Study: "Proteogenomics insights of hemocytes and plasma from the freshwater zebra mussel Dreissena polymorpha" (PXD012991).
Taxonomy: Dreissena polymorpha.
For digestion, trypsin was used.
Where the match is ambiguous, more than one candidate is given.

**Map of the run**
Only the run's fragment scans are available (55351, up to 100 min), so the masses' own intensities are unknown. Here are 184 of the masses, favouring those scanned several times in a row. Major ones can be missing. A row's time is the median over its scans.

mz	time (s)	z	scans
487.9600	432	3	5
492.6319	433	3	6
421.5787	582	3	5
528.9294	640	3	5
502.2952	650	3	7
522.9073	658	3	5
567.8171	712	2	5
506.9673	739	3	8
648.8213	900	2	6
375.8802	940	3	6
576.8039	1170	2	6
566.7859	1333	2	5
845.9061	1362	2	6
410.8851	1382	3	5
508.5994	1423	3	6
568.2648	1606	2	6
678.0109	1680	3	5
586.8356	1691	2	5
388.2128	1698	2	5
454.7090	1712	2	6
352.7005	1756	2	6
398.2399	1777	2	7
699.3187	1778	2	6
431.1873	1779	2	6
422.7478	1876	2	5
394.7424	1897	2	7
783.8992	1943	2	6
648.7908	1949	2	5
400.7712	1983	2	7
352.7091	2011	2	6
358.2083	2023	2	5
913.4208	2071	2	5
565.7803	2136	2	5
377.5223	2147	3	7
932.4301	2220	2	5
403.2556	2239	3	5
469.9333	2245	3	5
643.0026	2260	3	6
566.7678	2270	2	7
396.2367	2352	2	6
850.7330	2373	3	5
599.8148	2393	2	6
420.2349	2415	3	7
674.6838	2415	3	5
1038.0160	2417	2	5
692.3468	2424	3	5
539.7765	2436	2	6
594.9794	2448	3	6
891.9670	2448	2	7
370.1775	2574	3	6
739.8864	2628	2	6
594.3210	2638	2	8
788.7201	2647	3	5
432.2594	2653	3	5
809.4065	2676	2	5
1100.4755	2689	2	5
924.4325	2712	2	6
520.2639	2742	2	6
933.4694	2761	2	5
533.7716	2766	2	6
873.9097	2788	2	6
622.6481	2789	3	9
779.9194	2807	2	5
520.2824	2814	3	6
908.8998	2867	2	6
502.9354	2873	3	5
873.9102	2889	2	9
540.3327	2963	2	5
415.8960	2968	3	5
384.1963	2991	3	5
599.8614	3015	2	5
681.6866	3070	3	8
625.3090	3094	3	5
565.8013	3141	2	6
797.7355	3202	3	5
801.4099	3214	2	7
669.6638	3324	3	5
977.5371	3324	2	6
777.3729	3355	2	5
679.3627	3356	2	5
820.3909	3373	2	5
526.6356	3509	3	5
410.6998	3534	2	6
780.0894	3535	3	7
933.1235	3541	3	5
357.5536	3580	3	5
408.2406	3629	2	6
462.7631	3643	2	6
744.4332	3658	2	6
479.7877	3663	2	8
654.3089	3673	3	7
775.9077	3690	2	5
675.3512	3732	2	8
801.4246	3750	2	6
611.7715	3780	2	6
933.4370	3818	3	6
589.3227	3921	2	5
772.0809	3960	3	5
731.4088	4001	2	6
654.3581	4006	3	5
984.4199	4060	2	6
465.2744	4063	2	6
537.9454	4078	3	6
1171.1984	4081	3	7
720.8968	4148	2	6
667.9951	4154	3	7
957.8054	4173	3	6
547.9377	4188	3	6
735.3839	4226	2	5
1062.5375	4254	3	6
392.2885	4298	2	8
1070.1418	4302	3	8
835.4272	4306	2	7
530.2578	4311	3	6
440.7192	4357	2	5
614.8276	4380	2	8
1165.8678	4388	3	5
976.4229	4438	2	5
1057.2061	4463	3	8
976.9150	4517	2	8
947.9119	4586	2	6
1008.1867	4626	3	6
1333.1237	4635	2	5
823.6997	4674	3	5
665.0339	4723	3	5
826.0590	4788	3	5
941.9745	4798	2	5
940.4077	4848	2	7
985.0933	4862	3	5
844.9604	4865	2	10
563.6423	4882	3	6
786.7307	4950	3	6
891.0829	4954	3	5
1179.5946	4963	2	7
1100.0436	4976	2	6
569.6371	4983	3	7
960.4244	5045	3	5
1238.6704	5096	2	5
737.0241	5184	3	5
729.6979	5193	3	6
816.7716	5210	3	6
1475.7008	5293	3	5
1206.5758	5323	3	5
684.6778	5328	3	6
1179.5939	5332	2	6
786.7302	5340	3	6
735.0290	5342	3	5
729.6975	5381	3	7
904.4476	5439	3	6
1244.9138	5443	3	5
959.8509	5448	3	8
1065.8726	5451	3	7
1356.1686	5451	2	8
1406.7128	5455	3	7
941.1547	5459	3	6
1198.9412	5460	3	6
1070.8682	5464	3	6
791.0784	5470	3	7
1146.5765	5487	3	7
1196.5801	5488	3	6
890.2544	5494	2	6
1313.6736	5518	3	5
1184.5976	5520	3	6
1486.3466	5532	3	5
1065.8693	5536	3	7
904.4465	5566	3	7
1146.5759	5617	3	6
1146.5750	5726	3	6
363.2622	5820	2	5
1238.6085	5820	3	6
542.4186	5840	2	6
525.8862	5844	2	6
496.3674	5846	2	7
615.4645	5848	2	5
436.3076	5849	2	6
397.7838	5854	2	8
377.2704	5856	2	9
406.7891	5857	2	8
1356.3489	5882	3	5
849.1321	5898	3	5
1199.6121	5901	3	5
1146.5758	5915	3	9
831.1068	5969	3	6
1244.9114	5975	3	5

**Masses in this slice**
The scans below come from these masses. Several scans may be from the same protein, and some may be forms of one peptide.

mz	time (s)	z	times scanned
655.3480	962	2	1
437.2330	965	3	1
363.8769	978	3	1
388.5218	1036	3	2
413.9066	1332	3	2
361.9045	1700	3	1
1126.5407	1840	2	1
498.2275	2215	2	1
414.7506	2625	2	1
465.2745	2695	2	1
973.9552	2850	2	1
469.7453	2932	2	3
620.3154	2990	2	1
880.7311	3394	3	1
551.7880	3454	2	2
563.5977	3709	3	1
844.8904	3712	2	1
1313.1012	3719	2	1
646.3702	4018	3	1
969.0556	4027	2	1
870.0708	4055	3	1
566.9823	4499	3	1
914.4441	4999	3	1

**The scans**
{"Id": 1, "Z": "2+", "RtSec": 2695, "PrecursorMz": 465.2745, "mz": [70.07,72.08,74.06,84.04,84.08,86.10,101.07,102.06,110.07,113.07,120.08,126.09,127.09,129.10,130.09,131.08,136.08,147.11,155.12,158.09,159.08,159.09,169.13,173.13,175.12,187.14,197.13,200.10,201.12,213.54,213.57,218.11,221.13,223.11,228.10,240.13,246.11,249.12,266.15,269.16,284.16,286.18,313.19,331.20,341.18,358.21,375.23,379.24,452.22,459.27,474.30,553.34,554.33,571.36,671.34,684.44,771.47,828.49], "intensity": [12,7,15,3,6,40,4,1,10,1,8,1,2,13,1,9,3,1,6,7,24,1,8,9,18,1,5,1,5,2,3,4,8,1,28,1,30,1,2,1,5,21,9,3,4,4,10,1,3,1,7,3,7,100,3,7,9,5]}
Matched peaks:
175.12 y1
375.23 y3
474.30 y4
571.36 y5
286.18 y5^2
684.44 y6
771.47 y7
828.49 y8
159.08 b2
246.11 b3
158.09 y1-NH3
358.21 y3-NH3
553.34 y5-H2O
554.33 y5-NH3
228.10 b3-H2O
341.18 b4-H2O
74.06 a1
131.08 a2
218.11 a3
169.13 PV-CO internal
173.13 SL-CO internal
197.13 PV internal
201.12 SL internal
266.15 PVS-H2O internal
284.16 PVS internal
70.07 P immonium
72.08 V immonium
86.10 L/I immonium
Candidates, best first:
* TGSLPVSIR (99%)

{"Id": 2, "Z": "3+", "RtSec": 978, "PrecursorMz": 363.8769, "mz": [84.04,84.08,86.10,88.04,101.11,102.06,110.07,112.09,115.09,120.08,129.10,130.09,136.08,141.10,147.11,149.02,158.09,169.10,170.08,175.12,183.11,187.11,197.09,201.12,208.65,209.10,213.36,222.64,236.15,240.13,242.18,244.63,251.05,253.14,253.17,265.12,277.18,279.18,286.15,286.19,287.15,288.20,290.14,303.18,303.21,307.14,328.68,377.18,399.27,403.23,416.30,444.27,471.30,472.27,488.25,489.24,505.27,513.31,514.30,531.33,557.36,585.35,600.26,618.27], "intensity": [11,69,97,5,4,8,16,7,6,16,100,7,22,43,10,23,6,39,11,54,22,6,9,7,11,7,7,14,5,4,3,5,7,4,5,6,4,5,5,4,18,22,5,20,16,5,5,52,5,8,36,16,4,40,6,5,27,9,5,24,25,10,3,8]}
Matched peaks:
175.12 y1
290.14 y2
377.18 y3
505.27 y4
253.14 y4^2
472.27 b4
585.35 b5
158.09 y1-NH3
488.25 y4-NH3
244.63 y4-NH3^2
287.15 b2-NH3
444.27 a4
557.36 a5
84.08 K-NH3 immonium
86.10 L/I immonium
88.04 D immonium
101.11 K immonium
112.09 R-NH3 immonium
120.08 F immonium
Candidates, best first:
* FRPAIKSDR (99%)

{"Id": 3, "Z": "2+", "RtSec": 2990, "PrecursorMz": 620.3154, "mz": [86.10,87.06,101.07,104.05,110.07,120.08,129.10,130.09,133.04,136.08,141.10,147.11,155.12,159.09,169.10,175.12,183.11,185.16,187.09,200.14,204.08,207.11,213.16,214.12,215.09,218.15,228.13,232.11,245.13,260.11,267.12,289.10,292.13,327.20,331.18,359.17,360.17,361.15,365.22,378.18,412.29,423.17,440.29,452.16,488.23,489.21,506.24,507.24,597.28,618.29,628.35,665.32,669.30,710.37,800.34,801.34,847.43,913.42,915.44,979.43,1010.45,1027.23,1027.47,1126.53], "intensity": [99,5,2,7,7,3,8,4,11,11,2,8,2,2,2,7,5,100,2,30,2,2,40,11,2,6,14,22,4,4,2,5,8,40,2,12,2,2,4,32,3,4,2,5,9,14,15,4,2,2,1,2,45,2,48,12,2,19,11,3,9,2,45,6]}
Matched peaks:
147.11 y1
218.15 y2
378.18 y3
506.24 y4
669.30 y5
800.34 y6
913.42 y7
1027.47 y8
1126.53 y9
213.16 b2
327.20 b3
440.29 b4
129.10 y1-H2O
130.09 y1-NH3
200.14 y2-H2O
360.17 y3-H2O
361.15 y3-NH3
488.23 y4-H2O
489.21 y4-NH3
1010.45 y8-NH3
185.16 a2
412.29 a4
214.12 VN internal
228.13 NL internal
245.13 LM internal
289.10 QC[+57.0215] internal
292.13 YQ internal
359.17 NLM internal
423.17 MYQ internal
452.16 YQC[+57.0215] internal
86.10 L/I immonium
87.06 N immonium
101.07 Q immonium
104.05 M immonium
133.04 C(cam) immonium
136.08 Y immonium
Candidates, best first:
* IVNLMYQC[+57.0215]AK (99%)

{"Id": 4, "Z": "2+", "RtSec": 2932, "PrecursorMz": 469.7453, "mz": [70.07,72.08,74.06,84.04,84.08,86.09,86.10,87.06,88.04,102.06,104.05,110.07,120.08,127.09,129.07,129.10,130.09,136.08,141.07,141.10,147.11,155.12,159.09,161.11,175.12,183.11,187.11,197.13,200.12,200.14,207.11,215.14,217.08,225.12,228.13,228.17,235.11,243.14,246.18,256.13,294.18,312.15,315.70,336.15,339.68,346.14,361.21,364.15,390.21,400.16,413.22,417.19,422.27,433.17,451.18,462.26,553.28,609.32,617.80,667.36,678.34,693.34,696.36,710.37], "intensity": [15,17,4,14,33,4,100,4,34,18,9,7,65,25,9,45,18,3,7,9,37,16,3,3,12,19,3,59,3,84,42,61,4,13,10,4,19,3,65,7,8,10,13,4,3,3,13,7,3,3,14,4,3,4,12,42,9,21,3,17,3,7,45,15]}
Matched peaks:
147.11 y1
246.18 y2
361.21 y3
462.26 y4
609.32 y5
696.36 y6
243.14 b2
129.10 y1-H2O
130.09 y1-NH3
228.17 y2-H2O
678.34 y6-H2O
339.68 y6-H2O^2
225.12 b2-H2O
312.15 b3-H2O
102.06 a1
215.14 a2
207.11 SF-CO internal
217.08 TD internal
235.11 SF internal
336.15 SFT internal
346.14 FTD-H2O internal
364.15 FTD internal
451.18 SFTD internal
72.08 V immonium
74.06 T immonium
84.04 E-H2O immonium
84.08 K-NH3 immonium
86.10 L/I immonium
88.04 D immonium
120.08 F immonium
Candidates, best first:
* ELSFTDVK (95%)

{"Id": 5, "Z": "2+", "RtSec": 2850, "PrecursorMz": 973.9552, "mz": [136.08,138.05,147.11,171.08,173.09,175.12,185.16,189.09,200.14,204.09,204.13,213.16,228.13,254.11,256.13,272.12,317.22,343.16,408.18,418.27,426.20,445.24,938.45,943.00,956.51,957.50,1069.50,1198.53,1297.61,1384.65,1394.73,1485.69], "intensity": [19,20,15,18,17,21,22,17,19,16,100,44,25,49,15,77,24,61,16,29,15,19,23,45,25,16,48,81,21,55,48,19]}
Matched peaks:
147.11 y1
204.13 y2
317.22 y3
418.27 y4
938.45 y8
1069.50 y9
1198.53 y10
1297.61 y11
1384.65 y12
1485.69 y13
189.09 b2
171.08 b2-H2O
272.12 b3-H2O
343.16 b4-H2O
173.09 TA internal
136.08 Y immonium
Candidates, best first:
* STTATTSVEMQDNYTIGK (99%)

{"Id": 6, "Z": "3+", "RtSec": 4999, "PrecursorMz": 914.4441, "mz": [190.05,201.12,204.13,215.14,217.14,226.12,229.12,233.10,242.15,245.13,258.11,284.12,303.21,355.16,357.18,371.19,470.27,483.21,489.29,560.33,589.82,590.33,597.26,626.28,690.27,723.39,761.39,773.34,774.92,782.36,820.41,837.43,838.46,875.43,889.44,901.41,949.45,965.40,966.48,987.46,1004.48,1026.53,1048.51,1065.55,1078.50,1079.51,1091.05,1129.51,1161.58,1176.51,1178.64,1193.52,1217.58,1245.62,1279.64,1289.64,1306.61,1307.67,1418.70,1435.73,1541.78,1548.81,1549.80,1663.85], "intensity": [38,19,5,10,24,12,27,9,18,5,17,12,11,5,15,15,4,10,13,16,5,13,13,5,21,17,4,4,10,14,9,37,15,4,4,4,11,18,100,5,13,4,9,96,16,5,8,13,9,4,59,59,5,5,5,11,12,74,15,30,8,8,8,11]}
Matched peaks:
303.21 y2
489.29 y3
560.33 y4
723.39 y5
837.43 y6
966.48 y7
1065.55 y8
1178.64 y9
589.82 y9^2
1307.67 y10
1435.73 y11
1548.81 y12
774.92 y12^2
1663.85 y13
1026.53 y16^2
1091.05 y17^2
190.05 b1
690.27 b5
965.40 b7
483.21 b7^2
1078.50 b8
1193.52 b9
597.26 b9^2
1306.61 b10
782.36 b12^2
820.41 y6-NH3
949.45 y7-NH3
1048.51 y8-NH3
1418.70 y11-NH3
626.28 b5-CH4SO
901.41 b7-CH4SO
1129.51 b9-CH4SO
773.34 b12-H2O^2
201.12 LD-CO internal
229.12 LD internal
242.15 QL internal
258.11 QE internal
357.18 QLD internal
371.19 LQE internal
Candidates, best first:
* [+42.0106]-M[+15.9949]ENKEFQLDLQELVENYAWKR (99%)

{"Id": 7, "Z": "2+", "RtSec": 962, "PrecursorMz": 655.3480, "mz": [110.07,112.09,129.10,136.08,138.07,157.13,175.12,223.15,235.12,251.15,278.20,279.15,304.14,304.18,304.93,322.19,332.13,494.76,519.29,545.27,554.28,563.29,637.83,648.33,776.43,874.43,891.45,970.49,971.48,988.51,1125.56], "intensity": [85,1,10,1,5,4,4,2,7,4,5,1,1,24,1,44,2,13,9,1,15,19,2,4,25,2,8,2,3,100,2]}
Matched peaks:
175.12 y1
519.29 y5
648.33 y6
776.43 y7
891.45 y8
988.51 y9
494.76 y9^2
1125.56 y10
563.29 y10^2
322.19 b3
874.43 y8-NH3
970.49 y9-H2O
971.48 y9-NH3
554.28 y10-H2O^2
304.18 b3-H2O
157.13 a2
223.15 LH-CO internal
235.12 HP internal
251.15 LH internal
110.07 H immonium
112.09 R-NH3 immonium
Candidates, best first:
* ALHPDKESSIGR (99%)

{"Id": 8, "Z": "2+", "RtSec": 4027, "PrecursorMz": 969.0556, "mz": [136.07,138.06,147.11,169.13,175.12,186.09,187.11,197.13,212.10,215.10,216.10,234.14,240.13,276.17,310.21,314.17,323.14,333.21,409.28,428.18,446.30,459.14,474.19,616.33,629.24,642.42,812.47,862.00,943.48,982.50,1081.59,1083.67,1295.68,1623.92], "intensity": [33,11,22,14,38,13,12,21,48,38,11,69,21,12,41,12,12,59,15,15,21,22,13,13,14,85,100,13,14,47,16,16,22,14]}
Matched peaks:
147.11 y1
234.14 y2
333.21 y3
446.30 y4
642.42 y6
1083.67 y10
1623.92 y15
812.47 y15^2
862.00 y16^2
215.10 b2
314.17 b3
1295.68 b12
187.11 a2
169.13 VP-CO internal
197.13 VP internal
212.10 PN internal
310.21 PVI internal
409.28 VPVI internal
428.18 PNSE internal
Candidates, best first:
* VDVPNSEIKDVVPVIVSK (99%)

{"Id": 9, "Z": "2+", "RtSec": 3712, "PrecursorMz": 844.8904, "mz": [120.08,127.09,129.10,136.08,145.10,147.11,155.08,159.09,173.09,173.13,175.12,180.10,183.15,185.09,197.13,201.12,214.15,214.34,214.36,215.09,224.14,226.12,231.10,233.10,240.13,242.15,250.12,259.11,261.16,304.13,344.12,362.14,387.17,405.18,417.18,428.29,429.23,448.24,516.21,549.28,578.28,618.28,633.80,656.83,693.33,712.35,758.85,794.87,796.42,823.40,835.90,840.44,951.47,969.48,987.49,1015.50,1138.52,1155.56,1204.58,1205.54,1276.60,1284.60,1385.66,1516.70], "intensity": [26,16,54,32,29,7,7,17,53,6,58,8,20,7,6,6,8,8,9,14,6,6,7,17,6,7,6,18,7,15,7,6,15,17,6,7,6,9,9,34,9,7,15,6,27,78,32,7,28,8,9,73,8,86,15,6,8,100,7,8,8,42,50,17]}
Matched peaks:
175.12 y1
448.24 y3
549.28 y4
712.35 y5
840.44 y6
969.48 y7
1155.56 y8
578.28 y8^2
1284.60 y9
1385.66 y10
693.33 y10^2
1516.70 y11
758.85 y11^2
173.09 b2
304.13 b3
405.18 b4
823.40 y6-NH3
951.47 y7-H2O
1138.52 y8-NH3
633.80 y9-H2O^2
155.08 b2-H2O
387.17 b4-H2O
516.21 b5-H2O
145.10 a2
835.90 prec-H2O^2
215.09 MT-H2O internal
231.10 TE internal
233.10 MT internal
362.14 MTE internal
417.18 TEW internal
136.08 Y immonium
159.09 W immonium
Candidates, best first:
* TAMTEWEKYTC[+57.0215]LR (99%)

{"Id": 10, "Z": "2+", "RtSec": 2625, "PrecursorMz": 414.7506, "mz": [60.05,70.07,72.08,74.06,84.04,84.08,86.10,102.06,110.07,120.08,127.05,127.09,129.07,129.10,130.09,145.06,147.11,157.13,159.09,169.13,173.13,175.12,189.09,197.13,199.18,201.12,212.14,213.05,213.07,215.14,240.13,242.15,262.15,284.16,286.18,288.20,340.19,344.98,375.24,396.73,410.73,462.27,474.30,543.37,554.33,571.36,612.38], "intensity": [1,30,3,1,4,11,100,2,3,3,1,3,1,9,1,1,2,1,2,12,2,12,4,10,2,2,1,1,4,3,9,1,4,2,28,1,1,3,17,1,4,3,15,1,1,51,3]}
Compared with scan 1, this peptide measures about 101.05 Da lighter. Recurring here: scan 1's y1, y3, y4, y5 and y5^2. Shifted by that mass: that scan's b3 to 145.06 (b2 here).
Matched peaks:
175.12 y1
288.20 y2
375.24 y3
474.30 y4
571.36 y5
286.18 y5^2
145.06 b2
554.33 y5-NH3
127.05 b2-H2O
240.13 b3-H2O
169.13 PV-CO internal
173.13 SL-CO internal
197.13 PV internal
201.12 SL internal
284.16 PVS internal
60.05 S immonium
70.07 P immonium
72.08 V immonium
86.10 L/I immonium
Candidates, best first:
* GSLPVSIR (99%)

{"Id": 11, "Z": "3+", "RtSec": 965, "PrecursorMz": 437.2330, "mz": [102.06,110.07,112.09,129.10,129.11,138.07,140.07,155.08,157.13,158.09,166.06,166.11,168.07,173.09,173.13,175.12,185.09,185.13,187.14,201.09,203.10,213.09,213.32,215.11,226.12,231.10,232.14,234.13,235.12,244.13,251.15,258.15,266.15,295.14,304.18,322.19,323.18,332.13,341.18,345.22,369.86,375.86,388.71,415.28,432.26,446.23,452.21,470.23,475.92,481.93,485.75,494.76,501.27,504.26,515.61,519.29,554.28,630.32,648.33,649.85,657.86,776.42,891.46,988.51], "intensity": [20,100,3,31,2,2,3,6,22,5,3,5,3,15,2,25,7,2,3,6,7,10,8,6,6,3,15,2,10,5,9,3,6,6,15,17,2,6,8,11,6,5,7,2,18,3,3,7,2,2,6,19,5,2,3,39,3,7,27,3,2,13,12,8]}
The same neutral mass as scan 7, at another charge and at about the same time. Recurring here: scan 7's b3, y1, y5, y6, y7, y8, y9 and y9^2.
Matched peaks:
175.12 y1
232.14 y2
345.22 y3
432.26 y4
519.29 y5
648.33 y6
776.42 y7
388.71 y7^2
891.46 y8
446.23 y8^2
988.51 y9
494.76 y9^2
375.86 y10^3
185.13 b2
322.19 b3
158.09 y1-NH3
215.11 y2-NH3
501.27 y5-H2O
630.32 y6-H2O
485.75 y9-H2O^2
554.28 y10-H2O^2
304.18 b3-H2O
157.13 a2
185.09 PD-CO internal
213.09 PD internal
235.12 HP internal
244.13 DK internal
251.15 LH internal
258.15 KE internal
341.18 PDK internal
470.23 PDKE internal
102.06 E immonium
110.07 H immonium
112.09 R-NH3 immonium
129.11 R immonium
Candidates, best first:
* ALHPDKESSIGR (99%)

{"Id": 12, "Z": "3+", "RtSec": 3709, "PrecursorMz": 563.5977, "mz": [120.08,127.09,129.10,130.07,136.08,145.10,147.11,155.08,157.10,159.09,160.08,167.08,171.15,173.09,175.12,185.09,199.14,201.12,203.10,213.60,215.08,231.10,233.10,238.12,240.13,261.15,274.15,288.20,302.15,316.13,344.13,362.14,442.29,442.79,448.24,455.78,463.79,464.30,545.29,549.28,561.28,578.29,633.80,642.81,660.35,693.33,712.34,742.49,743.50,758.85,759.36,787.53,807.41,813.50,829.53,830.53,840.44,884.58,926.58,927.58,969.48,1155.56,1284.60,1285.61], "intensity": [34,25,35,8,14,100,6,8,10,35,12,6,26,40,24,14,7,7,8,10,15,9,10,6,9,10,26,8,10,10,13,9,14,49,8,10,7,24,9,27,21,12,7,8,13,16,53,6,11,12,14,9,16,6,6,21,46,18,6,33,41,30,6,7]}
Same neutral mass as scan 9, at another charge and at about the same time. Shared peaks include scan 9's y5, y6, y7, y8, y8^2, y9, y10^2 and y11^2.
Matched peaks:
175.12 y1
288.20 y2
448.24 y3
549.28 y4
712.34 y5
840.44 y6
969.48 y7
1155.56 y8
578.29 y8^2
1284.60 y9
642.81 y9^2
693.33 y10^2
758.85 y11^2
173.09 b2
633.80 y9-H2O^2
155.08 b2-H2O
145.10 a2
203.10 TE-CO internal
215.08 MT-H2O internal
231.10 TE internal
233.10 MT internal
316.13 EW internal
344.13 MTE-H2O internal
362.14 MTE internal
136.08 Y immonium
159.09 W immonium
759.36 y11^2 iso1
1285.61 y9 iso1
Candidates, best first:
* TAMTEWEKYTC[+57.0215]LR (99%)

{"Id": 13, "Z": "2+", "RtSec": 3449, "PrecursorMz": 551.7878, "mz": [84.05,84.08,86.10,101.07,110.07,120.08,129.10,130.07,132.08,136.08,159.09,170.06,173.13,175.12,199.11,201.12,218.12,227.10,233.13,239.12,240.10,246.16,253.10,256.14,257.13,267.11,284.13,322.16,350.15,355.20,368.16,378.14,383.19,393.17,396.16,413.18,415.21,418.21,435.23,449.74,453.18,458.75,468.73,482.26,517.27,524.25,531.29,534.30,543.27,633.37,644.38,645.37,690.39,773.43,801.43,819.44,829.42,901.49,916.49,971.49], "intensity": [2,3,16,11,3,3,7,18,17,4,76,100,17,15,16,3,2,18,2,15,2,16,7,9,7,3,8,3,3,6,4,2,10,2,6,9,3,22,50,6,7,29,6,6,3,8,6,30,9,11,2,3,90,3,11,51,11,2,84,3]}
Matched peaks:
175.12 y1
435.23 y3
534.30 y4
633.37 y5
690.39 y6
819.44 y7
916.49 y8
458.75 y8^2
413.18 b3
418.21 y3-NH3
517.27 y4-NH3
801.43 y7-H2O
449.74 y8-H2O^2
256.14 a2
543.27 prec-NH3^2
199.11 PE-CO internal
227.10 PE internal
284.13 PEG internal
383.19 PEGV internal
482.26 PEGVV internal
84.05 E-H2O immonium
136.08 Y immonium
159.09 W immonium
Candidates, best first:
* WPEGVVPYR (99%)

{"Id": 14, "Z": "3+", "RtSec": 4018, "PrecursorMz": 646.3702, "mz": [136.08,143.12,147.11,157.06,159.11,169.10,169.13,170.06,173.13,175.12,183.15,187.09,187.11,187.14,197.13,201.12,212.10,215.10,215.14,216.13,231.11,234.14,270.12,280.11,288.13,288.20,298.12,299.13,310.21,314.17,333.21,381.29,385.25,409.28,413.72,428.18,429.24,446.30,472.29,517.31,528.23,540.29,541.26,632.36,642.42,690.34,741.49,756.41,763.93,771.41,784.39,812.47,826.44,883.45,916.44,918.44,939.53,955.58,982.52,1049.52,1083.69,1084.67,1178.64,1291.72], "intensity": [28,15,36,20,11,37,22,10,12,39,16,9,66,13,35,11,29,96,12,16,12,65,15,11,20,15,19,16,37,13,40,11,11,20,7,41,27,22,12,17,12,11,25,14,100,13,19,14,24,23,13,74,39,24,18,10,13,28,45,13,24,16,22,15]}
The same neutral mass as scan 8, in a different charge state and at about the same time. Recurring here: scan 8's b3, y1, y2, y3, y4, y6, y10 and y15^2.
Matched peaks:
147.11 y1
234.14 y2
333.21 y3
446.30 y4
642.42 y6
741.49 y7
955.58 y9
1083.69 y10
812.47 y15^2
215.10 b2
314.17 b3
982.52 b9
216.13 y2-H2O
215.14 y4-NH3^2
187.11 a2
169.13 VP-CO internal
197.13 VP internal
212.10 PN internal
299.13 PNS internal
310.21 PVI internal
409.28 VPVI internal
428.18 PNSE internal
541.26 PNSEI internal
Candidates, best first:
* VDVPNSEIKDVVPVIVSK (99%)

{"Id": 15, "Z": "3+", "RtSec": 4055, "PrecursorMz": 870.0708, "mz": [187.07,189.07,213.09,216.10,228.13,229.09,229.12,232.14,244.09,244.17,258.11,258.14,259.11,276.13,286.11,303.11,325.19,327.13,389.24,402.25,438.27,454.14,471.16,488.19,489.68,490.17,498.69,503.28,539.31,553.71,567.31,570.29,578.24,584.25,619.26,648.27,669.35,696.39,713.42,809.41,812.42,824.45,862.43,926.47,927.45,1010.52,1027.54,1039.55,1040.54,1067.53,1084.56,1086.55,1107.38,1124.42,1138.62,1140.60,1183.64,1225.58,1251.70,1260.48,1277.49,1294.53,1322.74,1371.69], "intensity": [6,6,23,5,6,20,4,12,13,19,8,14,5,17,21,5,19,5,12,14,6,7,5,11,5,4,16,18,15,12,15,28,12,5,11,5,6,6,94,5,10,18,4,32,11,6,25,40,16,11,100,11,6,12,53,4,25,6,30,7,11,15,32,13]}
Matched peaks:
389.24 y3
503.28 y4
713.42 y6
1027.54 y9
1084.56 y10
1183.64 y11
1371.69 y13
276.13 b2
578.24 b5
1124.42 b10
1294.53 b12
258.14 y2-H2O
696.39 y6-NH3
824.45 y7-NH3
1010.52 y9-NH3
1067.53 y10-NH3
259.11 b2-NH3
1107.38 b10-NH3
1277.49 b12-NH3
187.07 GE internal
189.07 GM internal
216.10 SQ internal
228.13 LN internal
244.09 GGE internal
258.11 EQ internal
303.11 NGM internal
325.19 PLN internal
438.27 PLNL internal
490.17 C[+57.0215]NSQ internal
567.31 PLNLE internal
Candidates, best first:
* FQNGMGC[+57.0215]NSQLGMVGGEQPLNLEK (90%)
Likely also present: NNGMAIVLNC[+57.0215]IHAVGR, charge 2, m/z 869.95; its peaks: b2 229.09, y2 232.14, b3 286.11, y4 402.25, b5 488.19, y5 539.31, y7 812.42, y8 926.47, y9 1039.55, y10 1138.62, y11 1251.70, y12 1322.74

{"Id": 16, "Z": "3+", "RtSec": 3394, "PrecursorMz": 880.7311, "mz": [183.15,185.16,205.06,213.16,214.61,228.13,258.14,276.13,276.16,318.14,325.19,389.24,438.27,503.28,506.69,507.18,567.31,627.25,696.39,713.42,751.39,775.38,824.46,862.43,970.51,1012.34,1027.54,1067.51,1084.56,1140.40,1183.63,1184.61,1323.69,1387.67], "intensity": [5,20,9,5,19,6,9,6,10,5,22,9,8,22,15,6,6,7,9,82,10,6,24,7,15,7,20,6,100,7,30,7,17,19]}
Against scan 15, this peptide measures about 31.98 Da heavier. Shared peaks include that scan's b2, y3, y4, y6, y9, y10 and y11.
Matched peaks:
276.16 y2
389.24 y3
503.28 y4
713.42 y6
970.51 y8
1027.54 y9
1084.56 y10
1183.63 y11
1387.67 y13
276.13 b2
1012.34 b9
1140.40 b10
258.14 y2-H2O
696.39 y6-NH3
824.46 y7-NH3
1323.69 y13-CH4SO
205.06 GM[+15.9949] internal
228.13 LN internal
325.19 PLN internal
567.31 PLNLE internal
Candidates, best first:
* FQNGM[+15.9949]GC[+57.0215]NSQLGM[+15.9949]VGGEQPLNLEK (99%)

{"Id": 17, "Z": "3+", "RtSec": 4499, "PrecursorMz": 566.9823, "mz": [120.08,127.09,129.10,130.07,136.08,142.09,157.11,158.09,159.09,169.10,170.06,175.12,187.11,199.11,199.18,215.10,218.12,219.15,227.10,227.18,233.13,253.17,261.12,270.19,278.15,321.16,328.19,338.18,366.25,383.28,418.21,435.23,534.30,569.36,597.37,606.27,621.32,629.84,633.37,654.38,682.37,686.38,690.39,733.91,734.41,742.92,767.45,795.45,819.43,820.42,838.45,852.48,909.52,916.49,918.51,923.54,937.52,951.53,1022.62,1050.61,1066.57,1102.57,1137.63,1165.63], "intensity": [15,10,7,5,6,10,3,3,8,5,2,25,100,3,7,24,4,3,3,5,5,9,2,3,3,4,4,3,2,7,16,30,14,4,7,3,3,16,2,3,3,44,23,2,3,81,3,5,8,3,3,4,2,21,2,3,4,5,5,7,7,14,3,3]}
Against scan 13, this peptide measures about 596.36 Da heavier. The peaks in common include scan 13's y1, y3, y4, y5, y6, y7 and y8.
Matched peaks:
175.12 y1
338.18 y2
435.23 y3
218.12 y3^2
534.30 y4
633.37 y5
690.39 y6
819.43 y7
916.49 y8
1102.57 y9
629.84 y10^2
686.38 y11^2
742.92 y12^2
215.10 b2
328.19 b3
597.37 b5
1066.57 b9
1165.63 b10
157.11 y1-H2O
158.09 y1-NH3
321.16 y2-NH3
418.21 y3-NH3
621.32 y10-NH3^2
733.91 y12-H2O^2
734.41 y12-NH3^2
187.11 a2
1137.63 a10
199.11 PE-CO internal
199.18 IL-CO internal
227.10 PE internal
227.18 IL internal
233.13 PY-CO internal
261.12 PY internal
270.19 LR internal
383.28 ILR internal
569.36 ILRW internal
136.08 Y immonium
159.09 W immonium
Candidates, best first:
* DVILRWPEGVVPYR (99%)

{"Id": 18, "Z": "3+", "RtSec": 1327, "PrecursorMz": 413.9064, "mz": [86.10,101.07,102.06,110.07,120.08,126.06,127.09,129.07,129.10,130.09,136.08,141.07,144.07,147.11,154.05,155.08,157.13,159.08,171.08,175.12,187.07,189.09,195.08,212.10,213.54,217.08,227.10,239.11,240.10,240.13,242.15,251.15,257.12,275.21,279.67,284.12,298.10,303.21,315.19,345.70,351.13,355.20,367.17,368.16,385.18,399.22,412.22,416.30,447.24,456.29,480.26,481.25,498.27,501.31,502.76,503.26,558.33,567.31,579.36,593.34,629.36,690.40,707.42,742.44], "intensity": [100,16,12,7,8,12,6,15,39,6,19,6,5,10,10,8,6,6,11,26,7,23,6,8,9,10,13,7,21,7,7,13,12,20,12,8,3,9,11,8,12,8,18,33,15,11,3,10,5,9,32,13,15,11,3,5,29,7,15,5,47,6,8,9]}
Matched peaks: nothing assigned
Candidates, best first: no reliable match

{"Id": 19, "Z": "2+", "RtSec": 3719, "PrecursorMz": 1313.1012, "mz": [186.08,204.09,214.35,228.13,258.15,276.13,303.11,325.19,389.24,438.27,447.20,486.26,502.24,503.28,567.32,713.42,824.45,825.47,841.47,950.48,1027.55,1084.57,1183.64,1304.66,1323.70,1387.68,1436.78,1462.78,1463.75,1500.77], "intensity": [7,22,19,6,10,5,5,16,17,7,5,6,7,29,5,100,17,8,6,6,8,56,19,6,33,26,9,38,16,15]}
Matched peaks:
389.24 y3
503.28 y4
713.42 y6
841.47 y7
1027.55 y9
1084.57 y10
1183.64 y11
1387.68 y13
1500.77 y14
276.13 b2
447.20 b4
258.15 y2-H2O
486.26 y4-NH3
824.45 y7-NH3
1323.70 y13-CH4SO
1436.78 y14-CH4SO
228.13 LN internal
303.11 NGM internal
325.19 PLN internal
438.27 PLNL internal
Candidates, best first:
* FQNGMGC[+57.0215]NSQLGM[+15.9949]VGGEQPLNLEK with an M+1 precursor (85%)

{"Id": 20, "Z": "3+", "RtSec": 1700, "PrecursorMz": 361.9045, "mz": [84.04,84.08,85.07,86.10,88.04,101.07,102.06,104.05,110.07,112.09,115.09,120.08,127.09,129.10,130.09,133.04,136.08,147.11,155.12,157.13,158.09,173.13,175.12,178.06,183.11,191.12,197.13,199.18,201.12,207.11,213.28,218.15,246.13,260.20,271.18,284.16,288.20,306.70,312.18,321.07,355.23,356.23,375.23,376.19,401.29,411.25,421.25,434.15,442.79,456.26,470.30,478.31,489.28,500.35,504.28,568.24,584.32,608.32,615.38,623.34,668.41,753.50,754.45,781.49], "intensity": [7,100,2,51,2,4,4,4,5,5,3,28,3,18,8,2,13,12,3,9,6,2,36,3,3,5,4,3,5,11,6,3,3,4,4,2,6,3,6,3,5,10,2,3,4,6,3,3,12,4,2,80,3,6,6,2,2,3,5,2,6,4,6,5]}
Matched peaks:
175.12 y1
288.20 y2
401.29 y3
500.35 y4
615.38 y5
442.79 y7^2
478.31 y8^2
158.09 y1-NH3
271.18 y2-NH3
754.45 y6-NH3
183.11 b2-NH3
284.16 b5-NH3^2
356.23 prec-NH3^3
456.26 AIRD internal
84.08 K-NH3 immonium
86.10 L/I immonium
88.04 D immonium
112.09 R-NH3 immonium
Candidates, best first:
* KAIRDVILR (99%)

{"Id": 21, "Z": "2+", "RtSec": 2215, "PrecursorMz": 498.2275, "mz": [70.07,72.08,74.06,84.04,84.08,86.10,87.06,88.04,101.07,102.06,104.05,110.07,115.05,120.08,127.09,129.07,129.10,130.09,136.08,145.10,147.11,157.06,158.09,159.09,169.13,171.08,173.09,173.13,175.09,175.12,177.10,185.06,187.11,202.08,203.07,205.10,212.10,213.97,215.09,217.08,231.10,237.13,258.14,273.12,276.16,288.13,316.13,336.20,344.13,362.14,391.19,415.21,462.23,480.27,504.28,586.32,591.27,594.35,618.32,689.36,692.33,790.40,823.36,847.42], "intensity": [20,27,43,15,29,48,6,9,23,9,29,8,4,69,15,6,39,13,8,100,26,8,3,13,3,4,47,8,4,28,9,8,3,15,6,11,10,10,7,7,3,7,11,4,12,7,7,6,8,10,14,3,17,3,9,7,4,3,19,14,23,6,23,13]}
Compared with scan 9, this peptide measures about 693.33 Da lighter. Recurring here: scan 9's b2. Shifted by that mass: scan 9's y6 to 147.11 (y1 here), y7 to 276.16 (y2 here), y8 to 462.23 (y3 here), y9 to 591.27 (y4 here), y10 to 692.33 (y5 here).
Matched peaks:
147.11 y1
276.16 y2
462.23 y3
591.27 y4
692.33 y5
823.36 y6
173.09 b2
129.10 y1-H2O
130.09 y1-NH3
258.14 y2-H2O
74.06 a1
145.10 a2
344.13 MTE-H2O internal
362.14 MTE internal
84.04 E-H2O immonium
84.08 K-NH3 immonium
102.06 E immonium
104.05 M immonium
159.09 W immonium
Candidates, best first:
* TAMTEWEK (99%)

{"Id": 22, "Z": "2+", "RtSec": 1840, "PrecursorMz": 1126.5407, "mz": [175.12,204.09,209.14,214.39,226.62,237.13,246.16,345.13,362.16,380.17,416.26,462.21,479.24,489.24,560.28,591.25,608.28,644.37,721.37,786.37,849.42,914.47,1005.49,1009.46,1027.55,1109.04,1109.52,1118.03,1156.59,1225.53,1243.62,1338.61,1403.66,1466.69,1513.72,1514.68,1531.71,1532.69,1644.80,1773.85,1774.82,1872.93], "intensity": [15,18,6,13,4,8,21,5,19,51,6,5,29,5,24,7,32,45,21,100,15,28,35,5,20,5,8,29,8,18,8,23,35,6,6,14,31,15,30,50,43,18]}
Matched peaks:
175.12 y1
246.16 y2
489.24 y4
560.28 y5
786.37 y7
914.47 y8
1027.55 y9
1156.59 y10
1243.62 y11
1403.66 y12
1531.71 y13
1644.80 y14
1773.85 y15
1872.93 y16
1005.49 y17^2
380.17 b3
479.24 b4
608.28 b5
721.37 b6
849.42 b7
1009.46 b8
1225.53 b10
1338.61 b11
1466.69 b12
1513.72 y13-H2O
1514.68 y13-NH3
362.16 b3-H2O
462.21 b4-NH3
591.25 b5-NH3
1118.03 prec-NH3^2
209.14 HV-CO internal
237.13 HV internal
Candidates, best first:
* NQHVELQC[+57.0215]SEIKPEANEAR (99%)

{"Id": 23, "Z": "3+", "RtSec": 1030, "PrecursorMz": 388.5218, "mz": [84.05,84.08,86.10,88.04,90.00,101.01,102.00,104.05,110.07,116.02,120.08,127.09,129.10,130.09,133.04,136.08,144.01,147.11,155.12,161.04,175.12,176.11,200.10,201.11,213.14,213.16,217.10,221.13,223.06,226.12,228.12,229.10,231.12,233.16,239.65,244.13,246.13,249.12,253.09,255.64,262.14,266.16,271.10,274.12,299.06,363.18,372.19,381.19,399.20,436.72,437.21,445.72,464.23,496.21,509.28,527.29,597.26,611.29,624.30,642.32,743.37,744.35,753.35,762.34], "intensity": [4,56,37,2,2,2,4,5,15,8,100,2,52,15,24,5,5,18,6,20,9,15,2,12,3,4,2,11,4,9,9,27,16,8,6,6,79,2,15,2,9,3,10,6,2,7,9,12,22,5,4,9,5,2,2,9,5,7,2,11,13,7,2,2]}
Matched peaks:
147.11 y1
262.14 y2
399.20 y3
200.10 y3^2
527.29 y4
642.32 y5
743.37 y6
372.19 y6^2
445.72 y7^2
274.12 b2
129.10 y1-H2O
130.09 y1-NH3
244.13 y2-H2O
381.19 y3-H2O
509.28 y4-H2O
255.64 y4-NH3^2
363.18 y6-H2O^2
436.72 y7-H2O^2
133.04 a1
246.13 a2
221.13 FT-CO internal
249.12 FT internal
253.09 HD internal
266.16 KH internal
496.21 DKHD internal
84.08 K-NH3 immonium
86.10 L/I immonium
88.04 D immonium
110.07 H immonium
120.08 F immonium
Candidates, best first:
* C[+57.0215]IFTDKHDK (99%)

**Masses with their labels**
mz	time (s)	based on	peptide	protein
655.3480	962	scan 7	ALHPDKESSIGR	Metalloendopeptidase (A0A9D4FVU7)
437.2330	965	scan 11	ALHPDKESSIGR	Metalloendopeptidase (A0A9D4FVU7)
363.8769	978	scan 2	FRPAIKSDR	Metalloendopeptidase (A0A9D4FVU7)
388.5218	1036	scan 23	C[+57.0215]IFTDKHDK	Uncharacterized protein (A0A9D4JGZ5)
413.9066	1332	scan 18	not assigned	-
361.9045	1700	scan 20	KAIRDVILR	Metalloendopeptidase (A0A9D4FVU7)
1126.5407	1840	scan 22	NQHVELQC[+57.0215]SEIKPEANEAR	Uncharacterized protein (A0A9D4JGZ5)
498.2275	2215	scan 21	TAMTEWEK	Metalloendopeptidase (A0A9D4FVU7)
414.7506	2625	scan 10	GSLPVSIR	Uncharacterized protein (A0A9D4JGZ5)
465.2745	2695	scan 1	TGSLPVSIR	Uncharacterized protein (A0A9D4JGZ5)
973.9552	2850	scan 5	STTATTSVEMQDNYTIGK	Uncharacterized protein (A0A9D4JGZ5)
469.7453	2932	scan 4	ELSFTDVK	Metalloendopeptidase (A0A9D4FVU7)
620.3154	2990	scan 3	IVNLMYQC[+57.0215]AK	Metalloendopeptidase (A0A9D4FVU7)
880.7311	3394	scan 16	FQNGM[+15.9949]GC[+57.0215]NSQLGM[+15.9949]VGGEQPLNLEK	Metalloendopeptidase (A0A9D4FVU7)
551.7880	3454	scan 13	WPEGVVPYR	Metalloendopeptidase (A0A9D4FVU7)
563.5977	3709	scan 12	TAMTEWEKYTC[+57.0215]LR	Metalloendopeptidase (A0A9D4FVU7)
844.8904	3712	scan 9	TAMTEWEKYTC[+57.0215]LR	Metalloendopeptidase (A0A9D4FVU7)
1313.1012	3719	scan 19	FQNGMGC[+57.0215]NSQLGM[+15.9949]VGGEQPLNLEK with an M+1 precursor	Metalloendopeptidase (A0A9D4FVU7)
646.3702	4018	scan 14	VDVPNSEIKDVVPVIVSK	Uncharacterized protein (A0A9D4JGZ5)
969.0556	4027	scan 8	VDVPNSEIKDVVPVIVSK	Uncharacterized protein (A0A9D4JGZ5)
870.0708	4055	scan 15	FQNGMGC[+57.0215]NSQLGMVGGEQPLNLEK	Metalloendopeptidase (A0A9D4FVU7)
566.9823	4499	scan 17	DVILRWPEGVVPYR	Metalloendopeptidase (A0A9D4FVU7)
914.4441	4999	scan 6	[+42.0106]-M[+15.9949]ENKEFQLDLQELVENYAWKR	Uncharacterized protein (A0A9D4JGZ5)

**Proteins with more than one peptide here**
- Scans 1, 5, 6, 8, 10, 14, 22 and 23: 7 peptides of Uncharacterized protein (DPMN_138111, A0A9D4JGZ5). These scans cover residues 1-21, 95-112, 188-196, 214-222, 229-246 and 256-274 of its 281 residues.
- Scans 2, 3, 4, 7, 9, 11, 12, 13, 15, 16, 17, 19, 20 and 21: 10 peptides of Metalloendopeptidase (DPMN_132826, A0A9D4FVU7). These scans cover residues 122-139, 155-176, 181-204, 290-301 and 306-323 of its 758 residues.